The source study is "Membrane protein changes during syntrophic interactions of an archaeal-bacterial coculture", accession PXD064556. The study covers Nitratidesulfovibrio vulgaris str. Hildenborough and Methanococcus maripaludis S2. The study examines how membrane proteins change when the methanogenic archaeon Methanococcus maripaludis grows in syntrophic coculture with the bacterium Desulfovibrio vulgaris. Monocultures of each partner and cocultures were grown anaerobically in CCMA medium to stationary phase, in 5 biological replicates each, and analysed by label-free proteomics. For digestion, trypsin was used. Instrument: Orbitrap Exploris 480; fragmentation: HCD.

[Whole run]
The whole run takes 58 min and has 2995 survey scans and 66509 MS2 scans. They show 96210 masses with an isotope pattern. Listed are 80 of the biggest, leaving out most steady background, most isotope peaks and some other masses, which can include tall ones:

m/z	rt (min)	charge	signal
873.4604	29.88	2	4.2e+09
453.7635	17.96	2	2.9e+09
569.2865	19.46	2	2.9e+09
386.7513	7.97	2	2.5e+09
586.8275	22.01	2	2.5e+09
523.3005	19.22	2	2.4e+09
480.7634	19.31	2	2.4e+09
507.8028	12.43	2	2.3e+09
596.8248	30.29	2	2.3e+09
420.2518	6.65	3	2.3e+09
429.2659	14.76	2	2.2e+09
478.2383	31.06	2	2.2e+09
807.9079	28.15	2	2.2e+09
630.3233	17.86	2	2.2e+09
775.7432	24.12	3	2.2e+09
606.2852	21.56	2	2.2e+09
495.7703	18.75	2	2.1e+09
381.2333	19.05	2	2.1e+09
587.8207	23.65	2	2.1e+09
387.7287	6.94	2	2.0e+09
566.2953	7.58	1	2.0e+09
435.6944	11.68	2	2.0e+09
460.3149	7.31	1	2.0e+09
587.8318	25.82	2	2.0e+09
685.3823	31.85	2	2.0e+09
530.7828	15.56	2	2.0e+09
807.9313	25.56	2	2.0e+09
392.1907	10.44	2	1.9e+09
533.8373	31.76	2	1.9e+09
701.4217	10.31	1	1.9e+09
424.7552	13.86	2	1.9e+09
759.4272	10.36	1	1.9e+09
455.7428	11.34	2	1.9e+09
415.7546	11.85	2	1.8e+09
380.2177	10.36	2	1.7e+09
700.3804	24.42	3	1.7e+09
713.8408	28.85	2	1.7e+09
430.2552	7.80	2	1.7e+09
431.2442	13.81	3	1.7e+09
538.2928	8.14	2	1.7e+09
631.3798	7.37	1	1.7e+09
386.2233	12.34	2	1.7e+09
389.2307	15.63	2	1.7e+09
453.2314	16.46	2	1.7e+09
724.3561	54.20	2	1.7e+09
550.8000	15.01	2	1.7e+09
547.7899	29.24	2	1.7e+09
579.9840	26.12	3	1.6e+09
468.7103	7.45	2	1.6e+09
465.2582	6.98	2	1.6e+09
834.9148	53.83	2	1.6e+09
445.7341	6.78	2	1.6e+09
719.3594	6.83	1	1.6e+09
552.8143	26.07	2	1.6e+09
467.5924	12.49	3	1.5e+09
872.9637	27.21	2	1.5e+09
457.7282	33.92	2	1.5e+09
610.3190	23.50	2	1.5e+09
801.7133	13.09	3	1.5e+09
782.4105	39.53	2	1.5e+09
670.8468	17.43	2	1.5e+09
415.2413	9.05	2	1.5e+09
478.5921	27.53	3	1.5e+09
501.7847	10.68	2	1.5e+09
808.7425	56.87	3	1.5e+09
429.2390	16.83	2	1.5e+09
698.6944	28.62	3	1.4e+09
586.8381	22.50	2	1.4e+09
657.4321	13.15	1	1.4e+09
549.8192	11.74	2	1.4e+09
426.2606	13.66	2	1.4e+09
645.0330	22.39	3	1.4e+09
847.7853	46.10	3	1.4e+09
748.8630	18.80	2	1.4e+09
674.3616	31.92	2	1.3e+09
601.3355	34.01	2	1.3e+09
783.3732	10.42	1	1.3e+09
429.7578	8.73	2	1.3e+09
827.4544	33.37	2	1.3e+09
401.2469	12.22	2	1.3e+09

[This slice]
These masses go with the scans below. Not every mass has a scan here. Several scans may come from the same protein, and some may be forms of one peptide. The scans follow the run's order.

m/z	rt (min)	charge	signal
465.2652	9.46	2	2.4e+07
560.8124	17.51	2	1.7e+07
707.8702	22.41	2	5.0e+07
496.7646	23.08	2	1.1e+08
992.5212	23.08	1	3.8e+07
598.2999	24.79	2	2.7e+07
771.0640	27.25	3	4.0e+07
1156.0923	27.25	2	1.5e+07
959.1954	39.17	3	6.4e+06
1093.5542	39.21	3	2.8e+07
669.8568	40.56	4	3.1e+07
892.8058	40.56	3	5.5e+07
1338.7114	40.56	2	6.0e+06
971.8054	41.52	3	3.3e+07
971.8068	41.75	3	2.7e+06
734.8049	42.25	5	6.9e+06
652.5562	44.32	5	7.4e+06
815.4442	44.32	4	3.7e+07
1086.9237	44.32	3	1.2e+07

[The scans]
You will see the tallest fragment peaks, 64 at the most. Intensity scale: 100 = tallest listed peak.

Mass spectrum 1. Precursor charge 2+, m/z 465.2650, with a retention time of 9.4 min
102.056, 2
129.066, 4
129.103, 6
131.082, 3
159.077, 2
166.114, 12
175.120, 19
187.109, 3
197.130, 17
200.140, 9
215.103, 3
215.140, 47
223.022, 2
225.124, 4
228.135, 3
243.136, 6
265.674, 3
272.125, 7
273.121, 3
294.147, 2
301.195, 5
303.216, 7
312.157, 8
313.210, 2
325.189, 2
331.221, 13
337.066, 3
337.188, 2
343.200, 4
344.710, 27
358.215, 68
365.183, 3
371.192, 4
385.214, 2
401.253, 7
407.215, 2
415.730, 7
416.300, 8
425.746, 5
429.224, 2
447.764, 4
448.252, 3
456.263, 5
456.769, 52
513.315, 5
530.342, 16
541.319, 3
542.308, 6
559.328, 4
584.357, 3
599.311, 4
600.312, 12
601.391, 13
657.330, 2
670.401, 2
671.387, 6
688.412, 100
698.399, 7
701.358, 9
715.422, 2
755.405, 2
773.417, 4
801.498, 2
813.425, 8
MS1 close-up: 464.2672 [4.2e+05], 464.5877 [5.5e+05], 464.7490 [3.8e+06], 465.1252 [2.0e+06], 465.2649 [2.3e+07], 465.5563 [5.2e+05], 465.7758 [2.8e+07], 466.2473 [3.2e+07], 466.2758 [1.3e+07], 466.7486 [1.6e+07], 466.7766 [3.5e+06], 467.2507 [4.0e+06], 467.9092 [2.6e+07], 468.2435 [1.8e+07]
Fragment annotation:
- y1+, 175.120
- y2+, 331.221
- y4+, 559.328
- y6+, 715.422
- y6++, 358.215
- y7++, 415.730
- b2+, 215.103
- b3+, 272.125
- b4+, 371.192
- b6+, 599.311
- b7+, 755.405
- y2-H2O+, 313.210
- y3-NH3+, 429.224
- y4-H2O+, 541.319
- y4-NH3+, 542.308
- y6-NH3+, 698.399
- y7-NH3+, 813.425
- y7-NH3++, 407.215
- a2+, 187.109
- a4+, 343.200
- prec-H2O++, 456.263
Proposed sequence: VDGVIDRR (0.99)
Source protein: Ribosomal protein S1, putative (DVU_1469, Q72C15, Nitratidesulfovibrio vulgaris)

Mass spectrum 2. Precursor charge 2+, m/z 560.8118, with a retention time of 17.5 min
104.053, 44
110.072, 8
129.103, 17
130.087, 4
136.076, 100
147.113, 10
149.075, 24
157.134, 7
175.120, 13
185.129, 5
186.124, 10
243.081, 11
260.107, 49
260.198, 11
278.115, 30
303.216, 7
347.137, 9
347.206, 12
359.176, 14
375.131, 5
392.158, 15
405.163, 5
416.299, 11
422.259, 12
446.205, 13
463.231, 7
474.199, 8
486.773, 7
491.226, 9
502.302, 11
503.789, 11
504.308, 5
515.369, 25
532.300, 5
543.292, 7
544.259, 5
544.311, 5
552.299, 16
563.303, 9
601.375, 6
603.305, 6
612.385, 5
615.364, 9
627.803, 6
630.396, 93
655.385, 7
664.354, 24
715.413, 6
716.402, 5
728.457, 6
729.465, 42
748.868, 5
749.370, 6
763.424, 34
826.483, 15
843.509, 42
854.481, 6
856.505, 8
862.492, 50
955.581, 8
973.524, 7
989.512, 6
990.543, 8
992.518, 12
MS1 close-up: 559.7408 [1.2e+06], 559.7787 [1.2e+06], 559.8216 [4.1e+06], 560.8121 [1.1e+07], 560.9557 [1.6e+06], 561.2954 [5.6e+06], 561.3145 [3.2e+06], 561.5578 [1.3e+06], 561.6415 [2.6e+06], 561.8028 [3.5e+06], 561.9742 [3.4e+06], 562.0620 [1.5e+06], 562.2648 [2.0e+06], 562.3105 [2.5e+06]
Fragment annotation:
- y1+, 147.113
- y2+, 303.216
- y3+, 416.299
- y4+, 515.369
- y5+, 630.396
- y6+, 729.465
- y7+, 843.509
- y7++, 422.259
- y8++, 503.789
- y9++, 532.300
- b3+, 278.115
- b4+, 392.158
- b5+, 491.226
- y1-H2O+, 129.103
- y1-NH3+, 130.087
- y5-H2O+, 612.385
- y7-NH3+, 826.483
- b3-H2O+, 260.107
- b4-NH3+, 375.131
- b5-NH3+, 474.199
- a5+, 463.231
- prec-NH3++, 552.299
- immonium Y, 136.076
Proposed sequence: GGYNVDVLRK (0.99)
Source protein: Ribosomal protein S1, putative (DVU_1469, Q72C15, Nitratidesulfovibrio vulgaris)

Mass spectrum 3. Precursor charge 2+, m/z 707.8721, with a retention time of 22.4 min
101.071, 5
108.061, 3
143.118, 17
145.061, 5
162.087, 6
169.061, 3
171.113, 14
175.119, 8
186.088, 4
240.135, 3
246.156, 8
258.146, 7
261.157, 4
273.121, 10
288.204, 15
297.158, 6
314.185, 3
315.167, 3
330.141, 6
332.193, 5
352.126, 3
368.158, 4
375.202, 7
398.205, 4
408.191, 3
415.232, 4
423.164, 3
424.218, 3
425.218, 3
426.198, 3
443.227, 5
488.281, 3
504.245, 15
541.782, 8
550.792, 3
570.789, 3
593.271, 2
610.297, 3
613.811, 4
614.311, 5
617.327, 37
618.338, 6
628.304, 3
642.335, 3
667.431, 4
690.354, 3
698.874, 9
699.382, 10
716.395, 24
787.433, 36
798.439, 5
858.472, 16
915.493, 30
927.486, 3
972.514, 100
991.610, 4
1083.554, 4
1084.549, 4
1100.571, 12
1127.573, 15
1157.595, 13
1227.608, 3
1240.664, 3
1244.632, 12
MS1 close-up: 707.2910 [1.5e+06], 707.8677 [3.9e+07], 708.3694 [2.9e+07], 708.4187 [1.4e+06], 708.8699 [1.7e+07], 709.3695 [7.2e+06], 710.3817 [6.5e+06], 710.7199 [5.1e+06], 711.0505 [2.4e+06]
Fragment annotation:
- y1+, 175.119
- y2+, 246.156
- y3+, 375.202
- y4+, 504.245
- y5+, 617.327
- y6+, 716.395
- y7+, 787.433
- y8+, 858.472
- y9+, 915.493
- y10+, 972.514
- y11+, 1100.571
- y11++, 550.792
- y12+, 1157.595
- y13+, 1244.632
- b2+, 171.113
- b3+, 258.146
- b4+, 315.167
- b5+, 443.227
- b8+, 628.304
- y11-NH3+, 1083.554
- y11-H2O++, 541.782
- y12-NH3++, 570.789
- y13-NH3+, 1227.608
- y13-H2O++, 613.811
- y13-NH3++, 614.311
- b3-H2O+, 240.135
- b4-H2O+, 297.158
- b5-H2O+, 425.218
- b5-NH3+, 426.198
- b8-H2O+, 610.297
- a2+, 143.118
- a5+, 415.232
- prec-H2O++, 698.874
- internal SG, 145.061
- internal GQ, 186.088
- internal SGQ, 273.121
- internal SGQG, 330.141
- immonium Q, 101.071
- y11-NH3+ isotope, 1084.549
Proposed sequence: GLSGQGGAAVLEEAR (0.99)
Source protein: Ribosomal protein S1, putative (DVU_1469, Q72C15, Nitratidesulfovibrio vulgaris)

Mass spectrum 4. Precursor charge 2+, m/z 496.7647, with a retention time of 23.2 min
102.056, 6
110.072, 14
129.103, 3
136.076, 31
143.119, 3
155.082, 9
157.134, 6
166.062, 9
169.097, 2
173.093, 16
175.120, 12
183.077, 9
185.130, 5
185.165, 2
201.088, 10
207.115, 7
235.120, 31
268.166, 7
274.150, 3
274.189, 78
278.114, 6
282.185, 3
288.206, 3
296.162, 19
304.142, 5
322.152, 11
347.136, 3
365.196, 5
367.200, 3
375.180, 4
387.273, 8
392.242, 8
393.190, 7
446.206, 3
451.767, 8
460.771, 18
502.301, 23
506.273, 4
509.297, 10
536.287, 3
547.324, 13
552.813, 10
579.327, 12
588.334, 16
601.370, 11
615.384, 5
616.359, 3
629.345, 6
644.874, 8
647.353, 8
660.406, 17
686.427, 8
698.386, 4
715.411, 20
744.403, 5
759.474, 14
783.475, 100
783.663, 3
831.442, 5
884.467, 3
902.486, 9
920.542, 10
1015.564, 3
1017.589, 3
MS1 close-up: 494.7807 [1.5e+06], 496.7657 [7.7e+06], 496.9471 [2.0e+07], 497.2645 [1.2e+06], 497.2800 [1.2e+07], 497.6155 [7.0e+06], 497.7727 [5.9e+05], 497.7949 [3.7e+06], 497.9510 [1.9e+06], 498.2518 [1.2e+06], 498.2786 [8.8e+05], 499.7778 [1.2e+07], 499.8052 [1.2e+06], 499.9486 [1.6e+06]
Relative to scan 2, the neutral mass is about 128.09 Da lighter. Shared peaks include scan 2's b3+. Shifted by that mass: scan 2's y2+ to 175.120 (y1+ here), y3+ to 288.206 (y2+ here), y4+ to 387.273 (y3+ here), y5+ to 502.301 (y4+ here), y6+ to 601.370 (y5+ here).
Fragment annotation:
- y1+, 175.120
- y2+, 288.206
- y3+, 387.273
- y4+, 502.301
- y5+, 601.370
- y6+, 715.411
- b3+, 278.114
- y6-NH3+, 698.386
- immonium Y, 136.076
Proposed sequence: GGYNVDVLR (0.99)
Source protein: Ribosomal protein S1, putative (DVU_1469, Q72C15, Nitratidesulfovibrio vulgaris)
Apparently also in the isolation window: EALASPHPAIIDVR (3+, m/z 496.95): b2+ 201.088, y2+ 274.189, y5+ 615.384, y6+ 686.427, y7+ 783.475, y8+ 920.542, y9+ 1017.589

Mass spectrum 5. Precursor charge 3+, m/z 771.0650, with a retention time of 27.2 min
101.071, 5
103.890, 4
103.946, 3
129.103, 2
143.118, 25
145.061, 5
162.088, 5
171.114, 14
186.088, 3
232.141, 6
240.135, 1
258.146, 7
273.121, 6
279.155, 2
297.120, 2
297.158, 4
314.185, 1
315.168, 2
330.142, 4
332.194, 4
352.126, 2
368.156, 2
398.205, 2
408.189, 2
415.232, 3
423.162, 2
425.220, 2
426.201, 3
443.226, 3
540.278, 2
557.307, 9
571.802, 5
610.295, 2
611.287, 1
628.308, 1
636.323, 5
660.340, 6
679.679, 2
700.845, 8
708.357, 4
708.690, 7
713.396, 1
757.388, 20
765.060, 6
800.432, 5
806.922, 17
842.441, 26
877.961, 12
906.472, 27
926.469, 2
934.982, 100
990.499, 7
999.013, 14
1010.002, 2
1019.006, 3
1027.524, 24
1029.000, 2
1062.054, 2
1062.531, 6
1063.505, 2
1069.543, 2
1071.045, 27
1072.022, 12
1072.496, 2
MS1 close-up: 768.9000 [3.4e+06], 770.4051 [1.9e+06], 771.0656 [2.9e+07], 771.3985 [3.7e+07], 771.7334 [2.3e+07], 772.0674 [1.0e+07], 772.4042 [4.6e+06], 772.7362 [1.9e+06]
Relative to scan 3, the neutral mass is about 896.44 Da heavier. Shared peaks include that scan's b2+, b3+, b4+, b5+ and b8+. Shifted by that mass, divided by the ion's charge: that scan's y11++ to 999.013 (y20++ here).
Fragment annotation:
- y2+, 232.141
- y5+, 557.307
- y5++, 279.155
- y7+, 713.396
- y8+, 800.432
- y11++, 571.802
- y12++, 636.323
- y13++, 700.845
- y14++, 757.388
- y15++, 806.922
- y16++, 842.441
- y17++, 877.961
- y18++, 906.472
- y19++, 934.982
- y20++, 999.013
- y21++, 1027.524
- y22++, 1071.045
- b2+, 171.114
- b3+, 258.146
- b4+, 315.168
- b5+, 443.226
- b8+, 628.308
- b20++, 926.469
- y5-NH3+, 540.278
- y20-NH3++, 990.499
- y21-NH3++, 1019.006
- y22-NH3++, 1062.531
- b3-H2O+, 240.135
- b4-H2O+, 297.158
- b5-H2O+, 425.220
- b5-NH3+, 426.201
- b8-H2O+, 610.295
- b8-NH3+, 611.287
- a2+, 143.118
- a5+, 415.232
- prec-H2O+++, 765.060
- internal SG, 145.061
- internal GQ, 186.088
- internal SGQ, 273.121
- internal SGQG, 330.142
- immonium Q, 101.071
Proposed sequence: GLSGQGGAAVLEEARDSGVPVEGR (0.99)
Source protein: Ribosomal protein S1, putative (DVU_1469, Q72C15, Nitratidesulfovibrio vulgaris)

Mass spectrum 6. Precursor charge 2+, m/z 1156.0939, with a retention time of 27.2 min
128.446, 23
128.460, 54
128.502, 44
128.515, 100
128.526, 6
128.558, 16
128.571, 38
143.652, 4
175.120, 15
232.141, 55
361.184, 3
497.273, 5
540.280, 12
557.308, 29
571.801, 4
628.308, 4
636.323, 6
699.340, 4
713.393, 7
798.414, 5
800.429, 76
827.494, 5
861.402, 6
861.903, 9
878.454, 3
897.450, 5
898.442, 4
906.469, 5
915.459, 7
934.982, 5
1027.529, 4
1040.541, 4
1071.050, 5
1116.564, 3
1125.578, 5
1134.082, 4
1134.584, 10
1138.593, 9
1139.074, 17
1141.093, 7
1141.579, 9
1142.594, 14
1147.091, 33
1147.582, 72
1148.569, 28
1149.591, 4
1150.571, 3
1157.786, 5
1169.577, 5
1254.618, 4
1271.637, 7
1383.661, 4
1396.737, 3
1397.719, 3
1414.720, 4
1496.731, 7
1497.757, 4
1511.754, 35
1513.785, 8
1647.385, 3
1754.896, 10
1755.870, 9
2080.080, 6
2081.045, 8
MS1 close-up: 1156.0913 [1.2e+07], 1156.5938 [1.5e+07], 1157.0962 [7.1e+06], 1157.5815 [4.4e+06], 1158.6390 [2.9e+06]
The same neutral mass as scan 5, at another charge and at about the same time. The peaks in common include scan 5's y5+, y7+, y8+, y12++, y18++, y19++, y21++ and y22++.
Fragment annotation:
- y1+, 175.120
- y2+, 232.141
- y3+, 361.184
- y5+, 557.308
- y7+, 713.393
- y8+, 800.429
- y9+, 915.459
- y11+, 1142.594
- y12+, 1271.637
- y12++, 636.323
- y14+, 1513.785
- y18++, 906.469
- y19++, 934.982
- y21++, 1027.529
- y22++, 1071.050
- b8+, 628.308
- b9+, 699.340
- b10+, 798.414
- b12+, 1040.541
- b13+, 1169.577
- b15+, 1396.737
- b16+, 1511.754
- y5-NH3+, 540.280
- y9-H2O+, 897.450
- y11-NH3+, 1125.578
- y12-NH3+, 1254.618
- y13-NH3+, 1383.661
- y14-NH3+, 1496.731
- prec-H2O++, 1147.091
- prec-NH3++, 1147.582
Proposed sequence: GLSGQGGAAVLEEARDSGVPVEGR (0.99)
Source protein: Ribosomal protein S1, putative (DVU_1469, Q72C15, Nitratidesulfovibrio vulgaris)

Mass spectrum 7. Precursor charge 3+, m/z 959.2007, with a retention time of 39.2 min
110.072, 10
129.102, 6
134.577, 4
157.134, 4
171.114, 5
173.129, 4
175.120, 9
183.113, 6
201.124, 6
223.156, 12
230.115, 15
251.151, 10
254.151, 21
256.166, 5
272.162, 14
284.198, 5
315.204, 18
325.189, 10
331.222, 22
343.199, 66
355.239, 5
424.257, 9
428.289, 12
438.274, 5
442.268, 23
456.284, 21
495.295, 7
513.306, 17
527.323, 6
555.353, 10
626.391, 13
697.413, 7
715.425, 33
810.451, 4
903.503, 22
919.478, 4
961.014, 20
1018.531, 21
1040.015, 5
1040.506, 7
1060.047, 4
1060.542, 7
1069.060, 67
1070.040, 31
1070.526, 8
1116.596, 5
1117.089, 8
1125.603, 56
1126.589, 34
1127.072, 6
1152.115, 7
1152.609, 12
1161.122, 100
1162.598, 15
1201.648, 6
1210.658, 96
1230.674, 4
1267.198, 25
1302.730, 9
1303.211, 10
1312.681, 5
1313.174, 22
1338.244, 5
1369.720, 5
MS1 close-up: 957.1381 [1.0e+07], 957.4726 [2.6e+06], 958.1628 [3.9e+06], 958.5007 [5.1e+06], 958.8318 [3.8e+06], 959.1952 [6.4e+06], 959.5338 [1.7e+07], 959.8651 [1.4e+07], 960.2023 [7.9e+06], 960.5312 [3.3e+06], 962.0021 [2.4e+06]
Relative to scan 1, this peptide measures about 1946.06 Da heavier. Recurring here: that scan's y1+, y2+ and y6+.
Fragment annotation:
- y1+, 175.120
- y2+, 331.222
- y6+, 715.425
- y12+, 1302.730
- y15++, 810.451
- y17++, 903.503
- y18++, 961.014
- y19++, 1018.531
- y20++, 1069.060
- y21++, 1125.603
- y22++, 1161.122
- y23++, 1210.658
- y24++, 1267.198
- b2+, 201.124
- b3+, 272.162
- b4+, 343.199
- b5+, 456.284
- b6+, 555.353
- b7+, 626.391
- y6-H2O+, 697.413
- y20-H2O++, 1060.047
- y20-NH3++, 1060.542
- y21-H2O++, 1116.596
- y21-NH3++, 1117.089
- y22-H2O++, 1152.115
- y22-NH3++, 1152.609
- b2-H2O+, 183.113
- b3-H2O+, 254.151
- b4-H2O+, 325.189
- b5-H2O+, 438.274
- a2+, 173.129
- a4+, 315.204
- a5+, 428.289
- internal VA, 171.114
- internal SAA, 230.115
- internal AAI, 256.166
- internal AIV, 284.198
- internal AAIV, 355.239
Proposed sequence: ISAAIVAITDDSVFVATGSKVDGVIDRR (0.99)
Source protein: Ribosomal protein S1, putative (DVU_1469, Q72C15, Nitratidesulfovibrio vulgaris)

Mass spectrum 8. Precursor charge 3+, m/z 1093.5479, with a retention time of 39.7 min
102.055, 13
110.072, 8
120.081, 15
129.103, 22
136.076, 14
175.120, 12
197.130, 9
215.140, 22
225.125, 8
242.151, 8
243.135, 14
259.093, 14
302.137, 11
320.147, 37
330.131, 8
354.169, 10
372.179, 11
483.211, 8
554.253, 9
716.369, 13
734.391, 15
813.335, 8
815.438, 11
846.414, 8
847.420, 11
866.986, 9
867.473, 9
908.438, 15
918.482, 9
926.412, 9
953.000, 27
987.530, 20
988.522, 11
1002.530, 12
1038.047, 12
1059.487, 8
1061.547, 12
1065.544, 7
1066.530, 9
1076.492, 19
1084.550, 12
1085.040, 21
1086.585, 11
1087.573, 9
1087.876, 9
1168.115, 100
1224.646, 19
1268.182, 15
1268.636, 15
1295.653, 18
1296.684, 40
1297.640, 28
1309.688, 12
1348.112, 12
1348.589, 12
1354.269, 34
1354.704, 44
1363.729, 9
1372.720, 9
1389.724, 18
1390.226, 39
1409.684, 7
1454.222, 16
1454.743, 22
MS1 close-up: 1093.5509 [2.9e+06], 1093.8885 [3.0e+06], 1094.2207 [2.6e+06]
Fragment annotation:
- y1+, 175.120
- y6+, 716.369
- y7+, 815.438
- y9+, 987.530
- y10+, 1086.585
- y15++, 866.986
- y17++, 953.000
- y18++, 1002.530
- y19++, 1038.047
- y21++, 1168.115
- y22++, 1224.646
- y23++, 1268.182
- y24++, 1296.684
- y26++, 1389.724
- y27++, 1454.222
- b2+, 243.135
- b3+, 372.179
- b2-H2O+, 225.125
- b3-H2O+, 354.169
- b4-H2O+, 483.211
- b5-H2O+, 554.253
- b8-H2O+, 813.335
- b9-H2O+, 926.412
- a1+, 102.055
- a2+, 215.140
- prec-NH3+++, 1087.876
- internal EE, 259.093
- internal EEA, 330.131
- immonium Y, 136.076
- y26++ isotope, 1390.226
Proposed sequence: ELEEADGSLPYAVGDRVDLYVTAVNGQEIR (0.99)
Source protein: Ribosomal protein S1, putative (DVU_1469, Q72C15, Nitratidesulfovibrio vulgaris)

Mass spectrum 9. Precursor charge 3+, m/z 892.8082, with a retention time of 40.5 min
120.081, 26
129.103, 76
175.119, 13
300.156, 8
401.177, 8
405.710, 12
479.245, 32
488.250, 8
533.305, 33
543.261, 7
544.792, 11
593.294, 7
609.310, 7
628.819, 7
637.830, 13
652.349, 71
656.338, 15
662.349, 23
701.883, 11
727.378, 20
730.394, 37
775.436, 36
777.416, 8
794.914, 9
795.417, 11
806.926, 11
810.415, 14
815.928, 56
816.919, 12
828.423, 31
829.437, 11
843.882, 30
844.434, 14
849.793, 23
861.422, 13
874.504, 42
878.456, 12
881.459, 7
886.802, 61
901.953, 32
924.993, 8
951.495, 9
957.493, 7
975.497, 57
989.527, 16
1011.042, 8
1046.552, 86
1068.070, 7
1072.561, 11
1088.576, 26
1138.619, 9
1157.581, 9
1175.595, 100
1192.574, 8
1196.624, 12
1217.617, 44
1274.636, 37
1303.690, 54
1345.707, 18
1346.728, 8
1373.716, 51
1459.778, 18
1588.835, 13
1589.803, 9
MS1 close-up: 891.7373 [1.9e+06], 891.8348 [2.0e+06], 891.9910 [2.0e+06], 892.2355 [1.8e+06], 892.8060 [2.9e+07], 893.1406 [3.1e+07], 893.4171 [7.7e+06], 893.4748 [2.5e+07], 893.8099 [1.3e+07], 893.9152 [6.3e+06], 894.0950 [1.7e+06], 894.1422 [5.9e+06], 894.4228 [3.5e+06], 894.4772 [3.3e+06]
Fragment annotation:
- y1+, 175.119
- y5+, 533.305
- y6+, 662.349
- y7+, 775.436
- y8+, 874.504
- y9+, 989.527
- y10+, 1046.552
- y11+, 1175.595
- y12+, 1303.690
- y12++, 652.349
- y13++, 701.883
- y14+, 1459.778
- y14++, 730.394
- y15+, 1588.835
- y15++, 794.914
- y17++, 924.993
- y19++, 1011.042
- y22++, 1138.619
- y24+++, 849.793
- b3+, 401.177
- b5+, 543.261
- b6+, 656.338
- b7+, 727.378
- b8+, 828.423
- b9+, 975.497
- b9++, 488.250
- b10+, 1088.576
- b10++, 544.792
- b11+, 1217.617
- b11++, 609.310
- b12+, 1274.636
- b12++, 637.830
- b13+, 1373.716
- b15++, 815.928
- b16++, 844.434
- b17++, 901.953
- b18++, 951.495
- b20++, 1072.561
- y11-H2O+, 1157.581
- b8-H2O+, 810.415
- b8-H2O++, 405.710
- b9-H2O+, 957.493
- b9-H2O++, 479.245
- b12-H2O++, 628.819
- b15-H2O++, 806.926
- a13+, 1345.707
- prec-H2O+++, 886.802
- internal LEG, 300.156
- immonium F, 120.081
- y15++ isotope, 795.417
Proposed sequence: ERDAALATFLEGVKEGDVLEGTVTR (0.98)
Source protein: Ribosomal protein S1, putative (DVU_1469, Q72C15, Nitratidesulfovibrio vulgaris)

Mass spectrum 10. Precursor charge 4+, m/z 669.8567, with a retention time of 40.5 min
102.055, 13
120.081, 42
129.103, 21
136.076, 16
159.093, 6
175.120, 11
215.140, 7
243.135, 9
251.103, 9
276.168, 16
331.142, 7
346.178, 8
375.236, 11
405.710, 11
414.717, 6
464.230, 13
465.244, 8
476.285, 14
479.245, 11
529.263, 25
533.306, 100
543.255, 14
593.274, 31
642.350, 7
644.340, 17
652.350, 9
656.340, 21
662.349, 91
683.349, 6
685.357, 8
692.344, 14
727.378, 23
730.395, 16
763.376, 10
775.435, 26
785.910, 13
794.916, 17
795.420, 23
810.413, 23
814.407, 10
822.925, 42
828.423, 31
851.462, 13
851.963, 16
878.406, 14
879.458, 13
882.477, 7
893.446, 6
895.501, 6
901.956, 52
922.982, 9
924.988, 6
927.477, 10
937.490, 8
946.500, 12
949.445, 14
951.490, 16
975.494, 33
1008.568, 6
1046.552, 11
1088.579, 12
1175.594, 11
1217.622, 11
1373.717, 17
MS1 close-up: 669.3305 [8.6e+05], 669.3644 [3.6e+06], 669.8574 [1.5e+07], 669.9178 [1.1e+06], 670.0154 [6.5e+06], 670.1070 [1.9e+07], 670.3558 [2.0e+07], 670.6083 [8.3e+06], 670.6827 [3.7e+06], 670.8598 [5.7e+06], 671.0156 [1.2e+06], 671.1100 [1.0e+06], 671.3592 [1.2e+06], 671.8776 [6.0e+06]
Same neutral mass as scan 9, in a different charge state and at about the same time. The peaks in common include scan 9's y6+, y7+, y10+, y11+, y12++, y14++, y15++ and y17++.
Fragment annotation:
- y1+, 175.120
- y2+, 276.168
- y3+, 375.236
- y4+, 476.285
- y5+, 533.306
- y6+, 662.349
- y7+, 775.435
- y10+, 1046.552
- y11+, 1175.594
- y12++, 652.350
- y14++, 730.395
- y15++, 794.916
- y16++, 851.462
- y17++, 924.988
- b5+, 543.255
- b6+, 656.340
- b7+, 727.378
- b8+, 828.423
- b8++, 414.717
- b9+, 975.494
- b10+, 1088.579
- b11+, 1217.622
- b13+, 1373.717
- b17++, 901.956
- b18++, 951.490
- y6-H2O+, 644.340
- y15-H2O++, 785.910
- b8-H2O+, 810.413
- b8-H2O++, 405.710
- b9-H2O++, 479.245
- b17-NH3++, 893.446
- a1+, 102.055
- internal LE-CO, 215.140
- internal LE, 243.135
- immonium F, 120.081
- y15++ isotope, 795.420
- y16++ isotope, 851.963
Proposed sequence: ERDAALATFLEGVKEGDVLEGTVTR (0.99)
Source protein: Ribosomal protein S1, putative (DVU_1469, Q72C15, Nitratidesulfovibrio vulgaris)

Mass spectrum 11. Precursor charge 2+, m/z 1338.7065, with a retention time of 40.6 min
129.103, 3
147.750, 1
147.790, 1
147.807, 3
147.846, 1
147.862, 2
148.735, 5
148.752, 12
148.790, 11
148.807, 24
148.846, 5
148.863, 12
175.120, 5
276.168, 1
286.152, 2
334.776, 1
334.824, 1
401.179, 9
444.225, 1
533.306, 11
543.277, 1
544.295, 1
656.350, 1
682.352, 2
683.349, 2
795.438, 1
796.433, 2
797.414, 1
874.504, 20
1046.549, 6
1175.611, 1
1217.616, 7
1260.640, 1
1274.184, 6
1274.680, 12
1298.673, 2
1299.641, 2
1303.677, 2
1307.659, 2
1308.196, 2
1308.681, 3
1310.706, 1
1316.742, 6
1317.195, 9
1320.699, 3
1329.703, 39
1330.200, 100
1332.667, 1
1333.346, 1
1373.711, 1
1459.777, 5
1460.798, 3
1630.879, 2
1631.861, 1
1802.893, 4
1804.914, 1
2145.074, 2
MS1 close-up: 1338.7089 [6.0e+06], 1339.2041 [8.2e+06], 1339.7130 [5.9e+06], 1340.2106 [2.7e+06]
The same neutral mass as scan 10, in a different charge state and at about the same time. The peaks in common include that scan's b11+, b13+, y1+, y2+, y5+, y10+ and y11+.
Fragment annotation:
- y1+, 175.120
- y2+, 276.168
- y5+, 533.306
- y8+, 874.504
- y10+, 1046.549
- y11+, 1175.611
- y12+, 1303.677
- y14+, 1459.777
- y24++, 1274.184
- b2+, 286.152
- b3+, 401.179
- b11+, 1217.616
- b13+, 1373.711
- b17+, 1802.893
- prec-H2O++, 1329.703
- prec-NH3++, 1330.200
- y24++ isotope, 1274.680
Proposed sequence: ERDAALATFLEGVKEGDVLEGTVTR (0.90)
Source protein: Ribosomal protein S1, putative (DVU_1469, Q72C15, Nitratidesulfovibrio vulgaris)

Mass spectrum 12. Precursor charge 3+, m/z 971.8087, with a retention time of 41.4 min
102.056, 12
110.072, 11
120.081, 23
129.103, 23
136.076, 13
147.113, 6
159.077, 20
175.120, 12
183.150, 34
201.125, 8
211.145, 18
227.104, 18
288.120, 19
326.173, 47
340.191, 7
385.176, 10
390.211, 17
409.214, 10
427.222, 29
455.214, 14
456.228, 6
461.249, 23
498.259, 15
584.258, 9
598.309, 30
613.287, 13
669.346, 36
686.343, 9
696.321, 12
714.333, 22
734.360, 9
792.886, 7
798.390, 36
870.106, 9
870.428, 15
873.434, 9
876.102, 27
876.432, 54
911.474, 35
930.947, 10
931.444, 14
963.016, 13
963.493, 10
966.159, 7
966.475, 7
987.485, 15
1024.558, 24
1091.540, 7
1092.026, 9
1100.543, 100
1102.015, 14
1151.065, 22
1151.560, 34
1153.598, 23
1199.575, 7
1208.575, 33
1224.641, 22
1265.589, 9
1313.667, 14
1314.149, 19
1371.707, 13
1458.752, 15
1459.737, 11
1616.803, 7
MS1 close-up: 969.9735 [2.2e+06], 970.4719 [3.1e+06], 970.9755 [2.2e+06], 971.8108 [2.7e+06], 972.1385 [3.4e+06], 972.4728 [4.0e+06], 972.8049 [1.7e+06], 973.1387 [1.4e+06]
Fragment annotation:
- y1+, 175.120
- y4+, 390.211
- y5+, 461.249
- y6+, 598.309
- y7+, 669.346
- y8+, 798.390
- y9+, 911.474
- y10+, 1024.558
- y11+, 1153.598
- y12+, 1224.641
- y13+, 1371.707
- y14+, 1458.752
- y16+, 1616.803
- y17++, 873.434
- y18++, 930.947
- y19++, 987.485
- y21++, 1100.543
- y22++, 1151.065
- y23++, 1208.575
- y25+++, 876.102
- b2+, 159.077
- b3+, 288.120
- b4+, 385.176
- b5+, 498.259
- b6+, 613.287
- b7+, 714.333
- y7-H2O++, 326.173
- y21-H2O++, 1091.540
- y21-NH3++, 1092.026
- y23-H2O++, 1199.575
- b7-H2O+, 696.321
- a7+, 686.343
- internal PI-CO, 183.150
- internal PI, 211.145
- internal EP, 227.104
- internal EPI, 340.191
- internal PIDT, 427.222
- internal EPID, 455.214
- internal PELDE, 584.258
- immonium E, 102.056
- immonium H, 110.072
- immonium F, 120.081
- y25+++ isotope, 876.432
- y18++ isotope, 931.444
- y22++ isotope, 1151.560
Proposed sequence: TGEPIDTPELDESASFAELLEAHAGGTR (0.90)
Source protein: Ribosomal protein S1, putative (DVU_1469, Q72C15, Nitratidesulfovibrio vulgaris)

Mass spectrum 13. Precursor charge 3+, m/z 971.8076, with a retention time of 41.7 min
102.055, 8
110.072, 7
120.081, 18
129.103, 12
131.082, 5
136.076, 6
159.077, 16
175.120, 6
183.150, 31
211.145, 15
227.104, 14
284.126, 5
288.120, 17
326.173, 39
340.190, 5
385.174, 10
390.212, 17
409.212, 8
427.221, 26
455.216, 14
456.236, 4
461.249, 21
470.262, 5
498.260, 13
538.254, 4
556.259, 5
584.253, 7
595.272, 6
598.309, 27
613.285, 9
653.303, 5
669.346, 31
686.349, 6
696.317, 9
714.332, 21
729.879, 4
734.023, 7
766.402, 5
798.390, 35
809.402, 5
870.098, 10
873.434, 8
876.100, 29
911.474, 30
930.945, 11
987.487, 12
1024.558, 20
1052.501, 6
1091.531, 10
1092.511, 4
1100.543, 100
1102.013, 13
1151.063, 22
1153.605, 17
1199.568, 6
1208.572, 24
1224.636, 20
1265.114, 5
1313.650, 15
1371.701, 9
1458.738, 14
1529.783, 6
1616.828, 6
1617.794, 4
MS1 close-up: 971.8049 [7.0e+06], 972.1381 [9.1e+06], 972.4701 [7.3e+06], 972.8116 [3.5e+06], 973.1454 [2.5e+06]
Same precursor as scan 12 and at about the same time. Recurring here: scan 12's y16+, y17++, y18++, y19++, y21++, y22++, y23++ and y25+++.
Fragment annotation:
- y1+, 175.120
- y4+, 390.212
- y5+, 461.249
- y6+, 598.309
- y7+, 669.346
- y8+, 798.390
- y9+, 911.474
- y9++, 456.236
- y10+, 1024.558
- y11+, 1153.605
- y12+, 1224.636
- y13+, 1371.701
- y13++, 686.349
- y14+, 1458.738
- y14++, 729.879
- y15+, 1529.783
- y16+, 1616.828
- y17++, 873.434
- y18++, 930.945
- y19++, 987.487
- y21++, 1100.543
- y22++, 1151.063
- y23++, 1208.572
- y24++, 1265.114
- y25++, 1313.650
- y25+++, 876.100
- b2+, 159.077
- b3+, 288.120
- b4+, 385.174
- b5+, 498.260
- b6+, 613.285
- b7+, 714.332
- y7-H2O++, 326.173
- y21-H2O++, 1091.531
- y23-H2O++, 1199.568
- b6-H2O+, 595.272
- b7-H2O+, 696.317
- a2+, 131.082
- a5+, 470.262
- internal PI-CO, 183.150
- internal PI, 211.145
- internal EP, 227.104
- internal GEP, 284.126
- internal EPI, 340.190
- internal PIDT, 427.221
- internal EPID, 455.216
- immonium E, 102.055
- immonium H, 110.072
- immonium F, 120.081
Proposed sequence: TGEPIDTPELDESASFAELLEAHAGGTR (0.99)
Source protein: Ribosomal protein S1, putative (DVU_1469, Q72C15, Nitratidesulfovibrio vulgaris)

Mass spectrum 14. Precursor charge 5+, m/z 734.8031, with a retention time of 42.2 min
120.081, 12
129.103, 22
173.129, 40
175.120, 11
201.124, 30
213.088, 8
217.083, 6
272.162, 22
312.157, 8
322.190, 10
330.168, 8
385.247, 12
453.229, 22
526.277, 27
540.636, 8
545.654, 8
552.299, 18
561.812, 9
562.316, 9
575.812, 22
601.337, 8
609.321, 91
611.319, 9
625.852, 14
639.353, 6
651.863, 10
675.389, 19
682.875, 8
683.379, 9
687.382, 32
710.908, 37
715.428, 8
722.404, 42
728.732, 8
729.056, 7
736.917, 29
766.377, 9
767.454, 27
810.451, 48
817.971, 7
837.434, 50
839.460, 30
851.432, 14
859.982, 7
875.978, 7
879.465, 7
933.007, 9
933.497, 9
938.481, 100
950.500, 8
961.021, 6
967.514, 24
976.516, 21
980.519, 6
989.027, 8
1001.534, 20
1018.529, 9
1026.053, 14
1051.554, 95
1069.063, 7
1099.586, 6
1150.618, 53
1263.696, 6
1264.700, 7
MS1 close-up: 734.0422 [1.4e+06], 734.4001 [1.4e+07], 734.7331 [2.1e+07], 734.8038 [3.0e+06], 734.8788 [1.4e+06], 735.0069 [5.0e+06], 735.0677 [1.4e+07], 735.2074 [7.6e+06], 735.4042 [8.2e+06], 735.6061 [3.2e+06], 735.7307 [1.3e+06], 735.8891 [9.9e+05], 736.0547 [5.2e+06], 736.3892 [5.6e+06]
Against scan 7, this peptide measures about 794.40 Da heavier. Shared peaks include that scan's y1+, y6+, y15++, y18++, y19++ and y20++.
Fragment annotation:
- y1+, 175.120
- y6+, 715.428
- y11++, 601.337
- y12++, 651.863
- y13++, 687.382
- y14++, 736.917
- y15++, 810.451
- y15+++, 540.636
- y16++, 859.982
- y18++, 961.021
- y19++, 1018.529
- y20++, 1069.063
- b12++, 625.852
- b13++, 675.389
- b14++, 710.908
- b15++, 767.454
- b16++, 817.971
- b16+++, 545.654
- b18++, 933.007
- b19++, 976.516
- b20++, 1026.053
- b21++, 1099.586
- b19-H2O++, 967.514
- internal ITD-H2O, 312.157
- internal ITD, 330.168
- immonium F, 120.081
Proposed sequence: NVRPGDRISAAIVAITDDSVFVATGSKVDGVIDRR (0.90)
Source protein: Ribosomal protein S1, putative (DVU_1469, Q72C15, Nitratidesulfovibrio vulgaris)
Apparently also in the isolation window: SLALKPNDPDVITDLGVMFR (3+, m/z 734.40): b2+ 201.124, b3+ 272.162, y2+ 322.190, b4+ 385.247, y3+ 453.229, y4+ 552.299, y5+ 609.321, y6+ 722.404, y7+ 837.434, y8+ 938.481, b10+ 1051.554, b11+ 1150.618, b12+ 1263.696

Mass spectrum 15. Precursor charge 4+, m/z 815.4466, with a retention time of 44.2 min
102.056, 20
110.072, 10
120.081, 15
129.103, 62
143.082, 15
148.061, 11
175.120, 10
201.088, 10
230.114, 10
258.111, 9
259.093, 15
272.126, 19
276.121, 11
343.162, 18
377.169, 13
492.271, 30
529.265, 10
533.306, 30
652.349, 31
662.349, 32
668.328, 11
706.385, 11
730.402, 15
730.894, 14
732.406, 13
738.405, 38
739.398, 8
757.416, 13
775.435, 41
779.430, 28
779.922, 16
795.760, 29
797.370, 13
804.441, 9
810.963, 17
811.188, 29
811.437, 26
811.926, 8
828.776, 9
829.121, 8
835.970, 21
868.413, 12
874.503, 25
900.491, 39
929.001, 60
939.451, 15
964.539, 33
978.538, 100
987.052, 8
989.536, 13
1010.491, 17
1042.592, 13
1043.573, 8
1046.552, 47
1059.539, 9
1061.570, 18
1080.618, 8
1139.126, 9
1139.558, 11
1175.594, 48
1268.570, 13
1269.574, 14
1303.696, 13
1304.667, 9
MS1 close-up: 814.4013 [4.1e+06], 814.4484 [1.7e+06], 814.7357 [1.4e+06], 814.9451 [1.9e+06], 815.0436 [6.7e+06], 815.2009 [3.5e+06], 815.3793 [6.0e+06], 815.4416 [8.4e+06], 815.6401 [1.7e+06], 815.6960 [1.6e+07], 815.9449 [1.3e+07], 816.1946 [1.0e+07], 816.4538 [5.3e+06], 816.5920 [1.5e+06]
Relative to scan 9, this peptide measures about 582.35 Da heavier. Recurring here: scan 9's y7+, y8+, y9+, y10+, y11+, y12+, y12++ and y14++. Moved by the same mass, divided by the ion's charge: that scan's b9++ to 779.430 (b14++ here), b10++ to 835.970 (b15++ here), b11++ to 900.491 (b16++ here), b12++ to 929.001 (b17++ here).
Fragment annotation:
- y1+, 175.120
- y5+, 533.306
- y6+, 662.349
- y7+, 775.435
- y8+, 874.503
- y9+, 989.536
- y10+, 1046.552
- y11+, 1175.594
- y12+, 1303.696
- y12++, 652.349
- y14++, 730.402
- b8++, 492.271
- b14++, 779.430
- b15++, 835.970
- b16++, 900.491
- b17++, 929.001
- b18++, 978.538
- b19++, 1042.592
- b20+++, 738.405
- b21+++, 757.416
- b22+++, 795.760
- b23+++, 828.776
- prec-NH3++++, 811.188
- internal DAA, 258.111
- immonium E, 102.056
- immonium F, 120.081
- prec-NH3++++ isotope, 811.437
Proposed sequence: ALLERERDAALATFLEGVKEGDVLEGTVTR (0.90)
Source protein: Ribosomal protein S1, putative (DVU_1469, Q72C15, Nitratidesulfovibrio vulgaris)
Apparently also in the isolation window: AAEAPVEEAAAEEVVEEAAAETQE (3+, m/z 815.05): b2+ 143.082, y1+ 148.061, b3+ 272.126, y2+ 276.121, b4+ 343.162, y3+ 377.169, b7+ 668.328, b8+ 797.370, b9+ 868.413, b10+ 939.451, b11+ 1010.491, b13+ 1268.570

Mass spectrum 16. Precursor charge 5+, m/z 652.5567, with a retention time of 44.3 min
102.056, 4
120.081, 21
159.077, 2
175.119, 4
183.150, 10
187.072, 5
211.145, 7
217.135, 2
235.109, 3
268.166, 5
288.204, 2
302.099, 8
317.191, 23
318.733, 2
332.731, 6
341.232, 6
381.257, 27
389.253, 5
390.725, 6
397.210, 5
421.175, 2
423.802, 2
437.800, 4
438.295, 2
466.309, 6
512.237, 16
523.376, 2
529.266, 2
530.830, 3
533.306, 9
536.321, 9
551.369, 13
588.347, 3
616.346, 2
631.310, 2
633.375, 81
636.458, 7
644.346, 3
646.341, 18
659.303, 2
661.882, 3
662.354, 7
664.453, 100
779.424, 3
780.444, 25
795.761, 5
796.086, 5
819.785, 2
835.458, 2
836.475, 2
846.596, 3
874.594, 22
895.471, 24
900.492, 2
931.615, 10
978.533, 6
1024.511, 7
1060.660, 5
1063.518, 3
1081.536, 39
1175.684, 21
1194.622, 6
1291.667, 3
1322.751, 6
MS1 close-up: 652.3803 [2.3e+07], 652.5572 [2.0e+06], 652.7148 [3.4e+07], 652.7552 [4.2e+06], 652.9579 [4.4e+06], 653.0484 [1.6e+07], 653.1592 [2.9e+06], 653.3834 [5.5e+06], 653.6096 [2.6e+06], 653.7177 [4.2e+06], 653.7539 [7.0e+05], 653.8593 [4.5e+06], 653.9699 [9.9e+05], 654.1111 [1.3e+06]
Same neutral mass as scan 15, in a different charge state and at about the same time. The peaks in common include that scan's b14++, b16++, b18++, b22+++, y1+, y5+ and y6+.
Fragment annotation:
- y1+, 175.119
- y5+, 533.306
- y6+, 662.354
- b14++, 779.424
- b16++, 900.492
- b18++, 978.533
- b22+++, 795.761
- immonium E, 102.056
- immonium F, 120.081
Proposed sequence: ALLERERDAALATFLEGVKEGDVLEGTVTR (0.60)
Source protein: Ribosomal protein S1, putative (DVU_1469, Q72C15, Nitratidesulfovibrio vulgaris), if the peptide is right
Apparently also in the isolation window: ALRPILPLGEDFPFTLR (3+, m/z 652.38): y2+ 288.204, b3+ 341.232, y3+ 389.253, y4+ 536.321, b5+ 551.369, y5+ 633.375, b6+ 664.453, y6+ 780.444, b8+ 874.594, y7+ 895.471, b9+ 931.615, y8+ 1024.511, b10+ 1060.660, y9+ 1081.536, b11+ 1175.684, y10+ 1194.622, y11+ 1291.667, b12+ 1322.751

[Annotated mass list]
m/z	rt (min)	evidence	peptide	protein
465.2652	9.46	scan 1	VDGVIDRR	Ribosomal protein S1, putative (Q72C15)
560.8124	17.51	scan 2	GGYNVDVLRK	Ribosomal protein S1, putative (Q72C15)
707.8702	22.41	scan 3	GLSGQGGAAVLEEAR	Ribosomal protein S1, putative (Q72C15)
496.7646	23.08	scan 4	GGYNVDVLR	Ribosomal protein S1, putative (Q72C15)
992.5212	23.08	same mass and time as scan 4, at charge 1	GGYNVDVLR	Ribosomal protein S1, putative (Q72C15)
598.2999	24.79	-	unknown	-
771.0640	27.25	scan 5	GLSGQGGAAVLEEARDSGVPVEGR	Ribosomal protein S1, putative (Q72C15)
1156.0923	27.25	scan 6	GLSGQGGAAVLEEARDSGVPVEGR	Ribosomal protein S1, putative (Q72C15)
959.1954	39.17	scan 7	ISAAIVAITDDSVFVATGSKVDGVIDRR	Ribosomal protein S1, putative (Q72C15)
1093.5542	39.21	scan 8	ELEEADGSLPYAVGDRVDLYVTAVNGQEIR	Ribosomal protein S1, putative (Q72C15)
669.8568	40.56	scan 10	ERDAALATFLEGVKEGDVLEGTVTR	Ribosomal protein S1, putative (Q72C15)
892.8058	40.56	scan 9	ERDAALATFLEGVKEGDVLEGTVTR	Ribosomal protein S1, putative (Q72C15)
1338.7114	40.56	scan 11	ERDAALATFLEGVKEGDVLEGTVTR	Ribosomal protein S1, putative (Q72C15)
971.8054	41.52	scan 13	TGEPIDTPELDESASFAELLEAHAGGTR	Ribosomal protein S1, putative (Q72C15)
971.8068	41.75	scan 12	TGEPIDTPELDESASFAELLEAHAGGTR	Ribosomal protein S1, putative (Q72C15)
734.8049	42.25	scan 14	NVRPGDRISAAIVAITDDSVFVATGSKVDGVIDRR	Ribosomal protein S1, putative (Q72C15)
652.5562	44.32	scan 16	ALLERERDAALATFLEGVKEGDVLEGTVTR (uncertain)	Ribosomal protein S1, putative (Q72C15), if the peptide is right
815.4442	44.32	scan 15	ALLERERDAALATFLEGVKEGDVLEGTVTR	Ribosomal protein S1, putative (Q72C15)
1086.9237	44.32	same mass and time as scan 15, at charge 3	ALLERERDAALATFLEGVKEGDVLEGTVTR	Ribosomal protein S1, putative (Q72C15)

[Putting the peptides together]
- Scans 1, 2, 3, 4, 5, 6, 7, 8, 9, 10, 11, 12, 13, 14 and 15: 11 peptides of Ribosomal protein S1, putative (DVU_1469, Q72C15, Nitratidesulfovibrio vulgaris). These scans cover residues 2-94, 98-121, 128-137 and 182-211 of its 487 residues. Scan 16 may belong here too.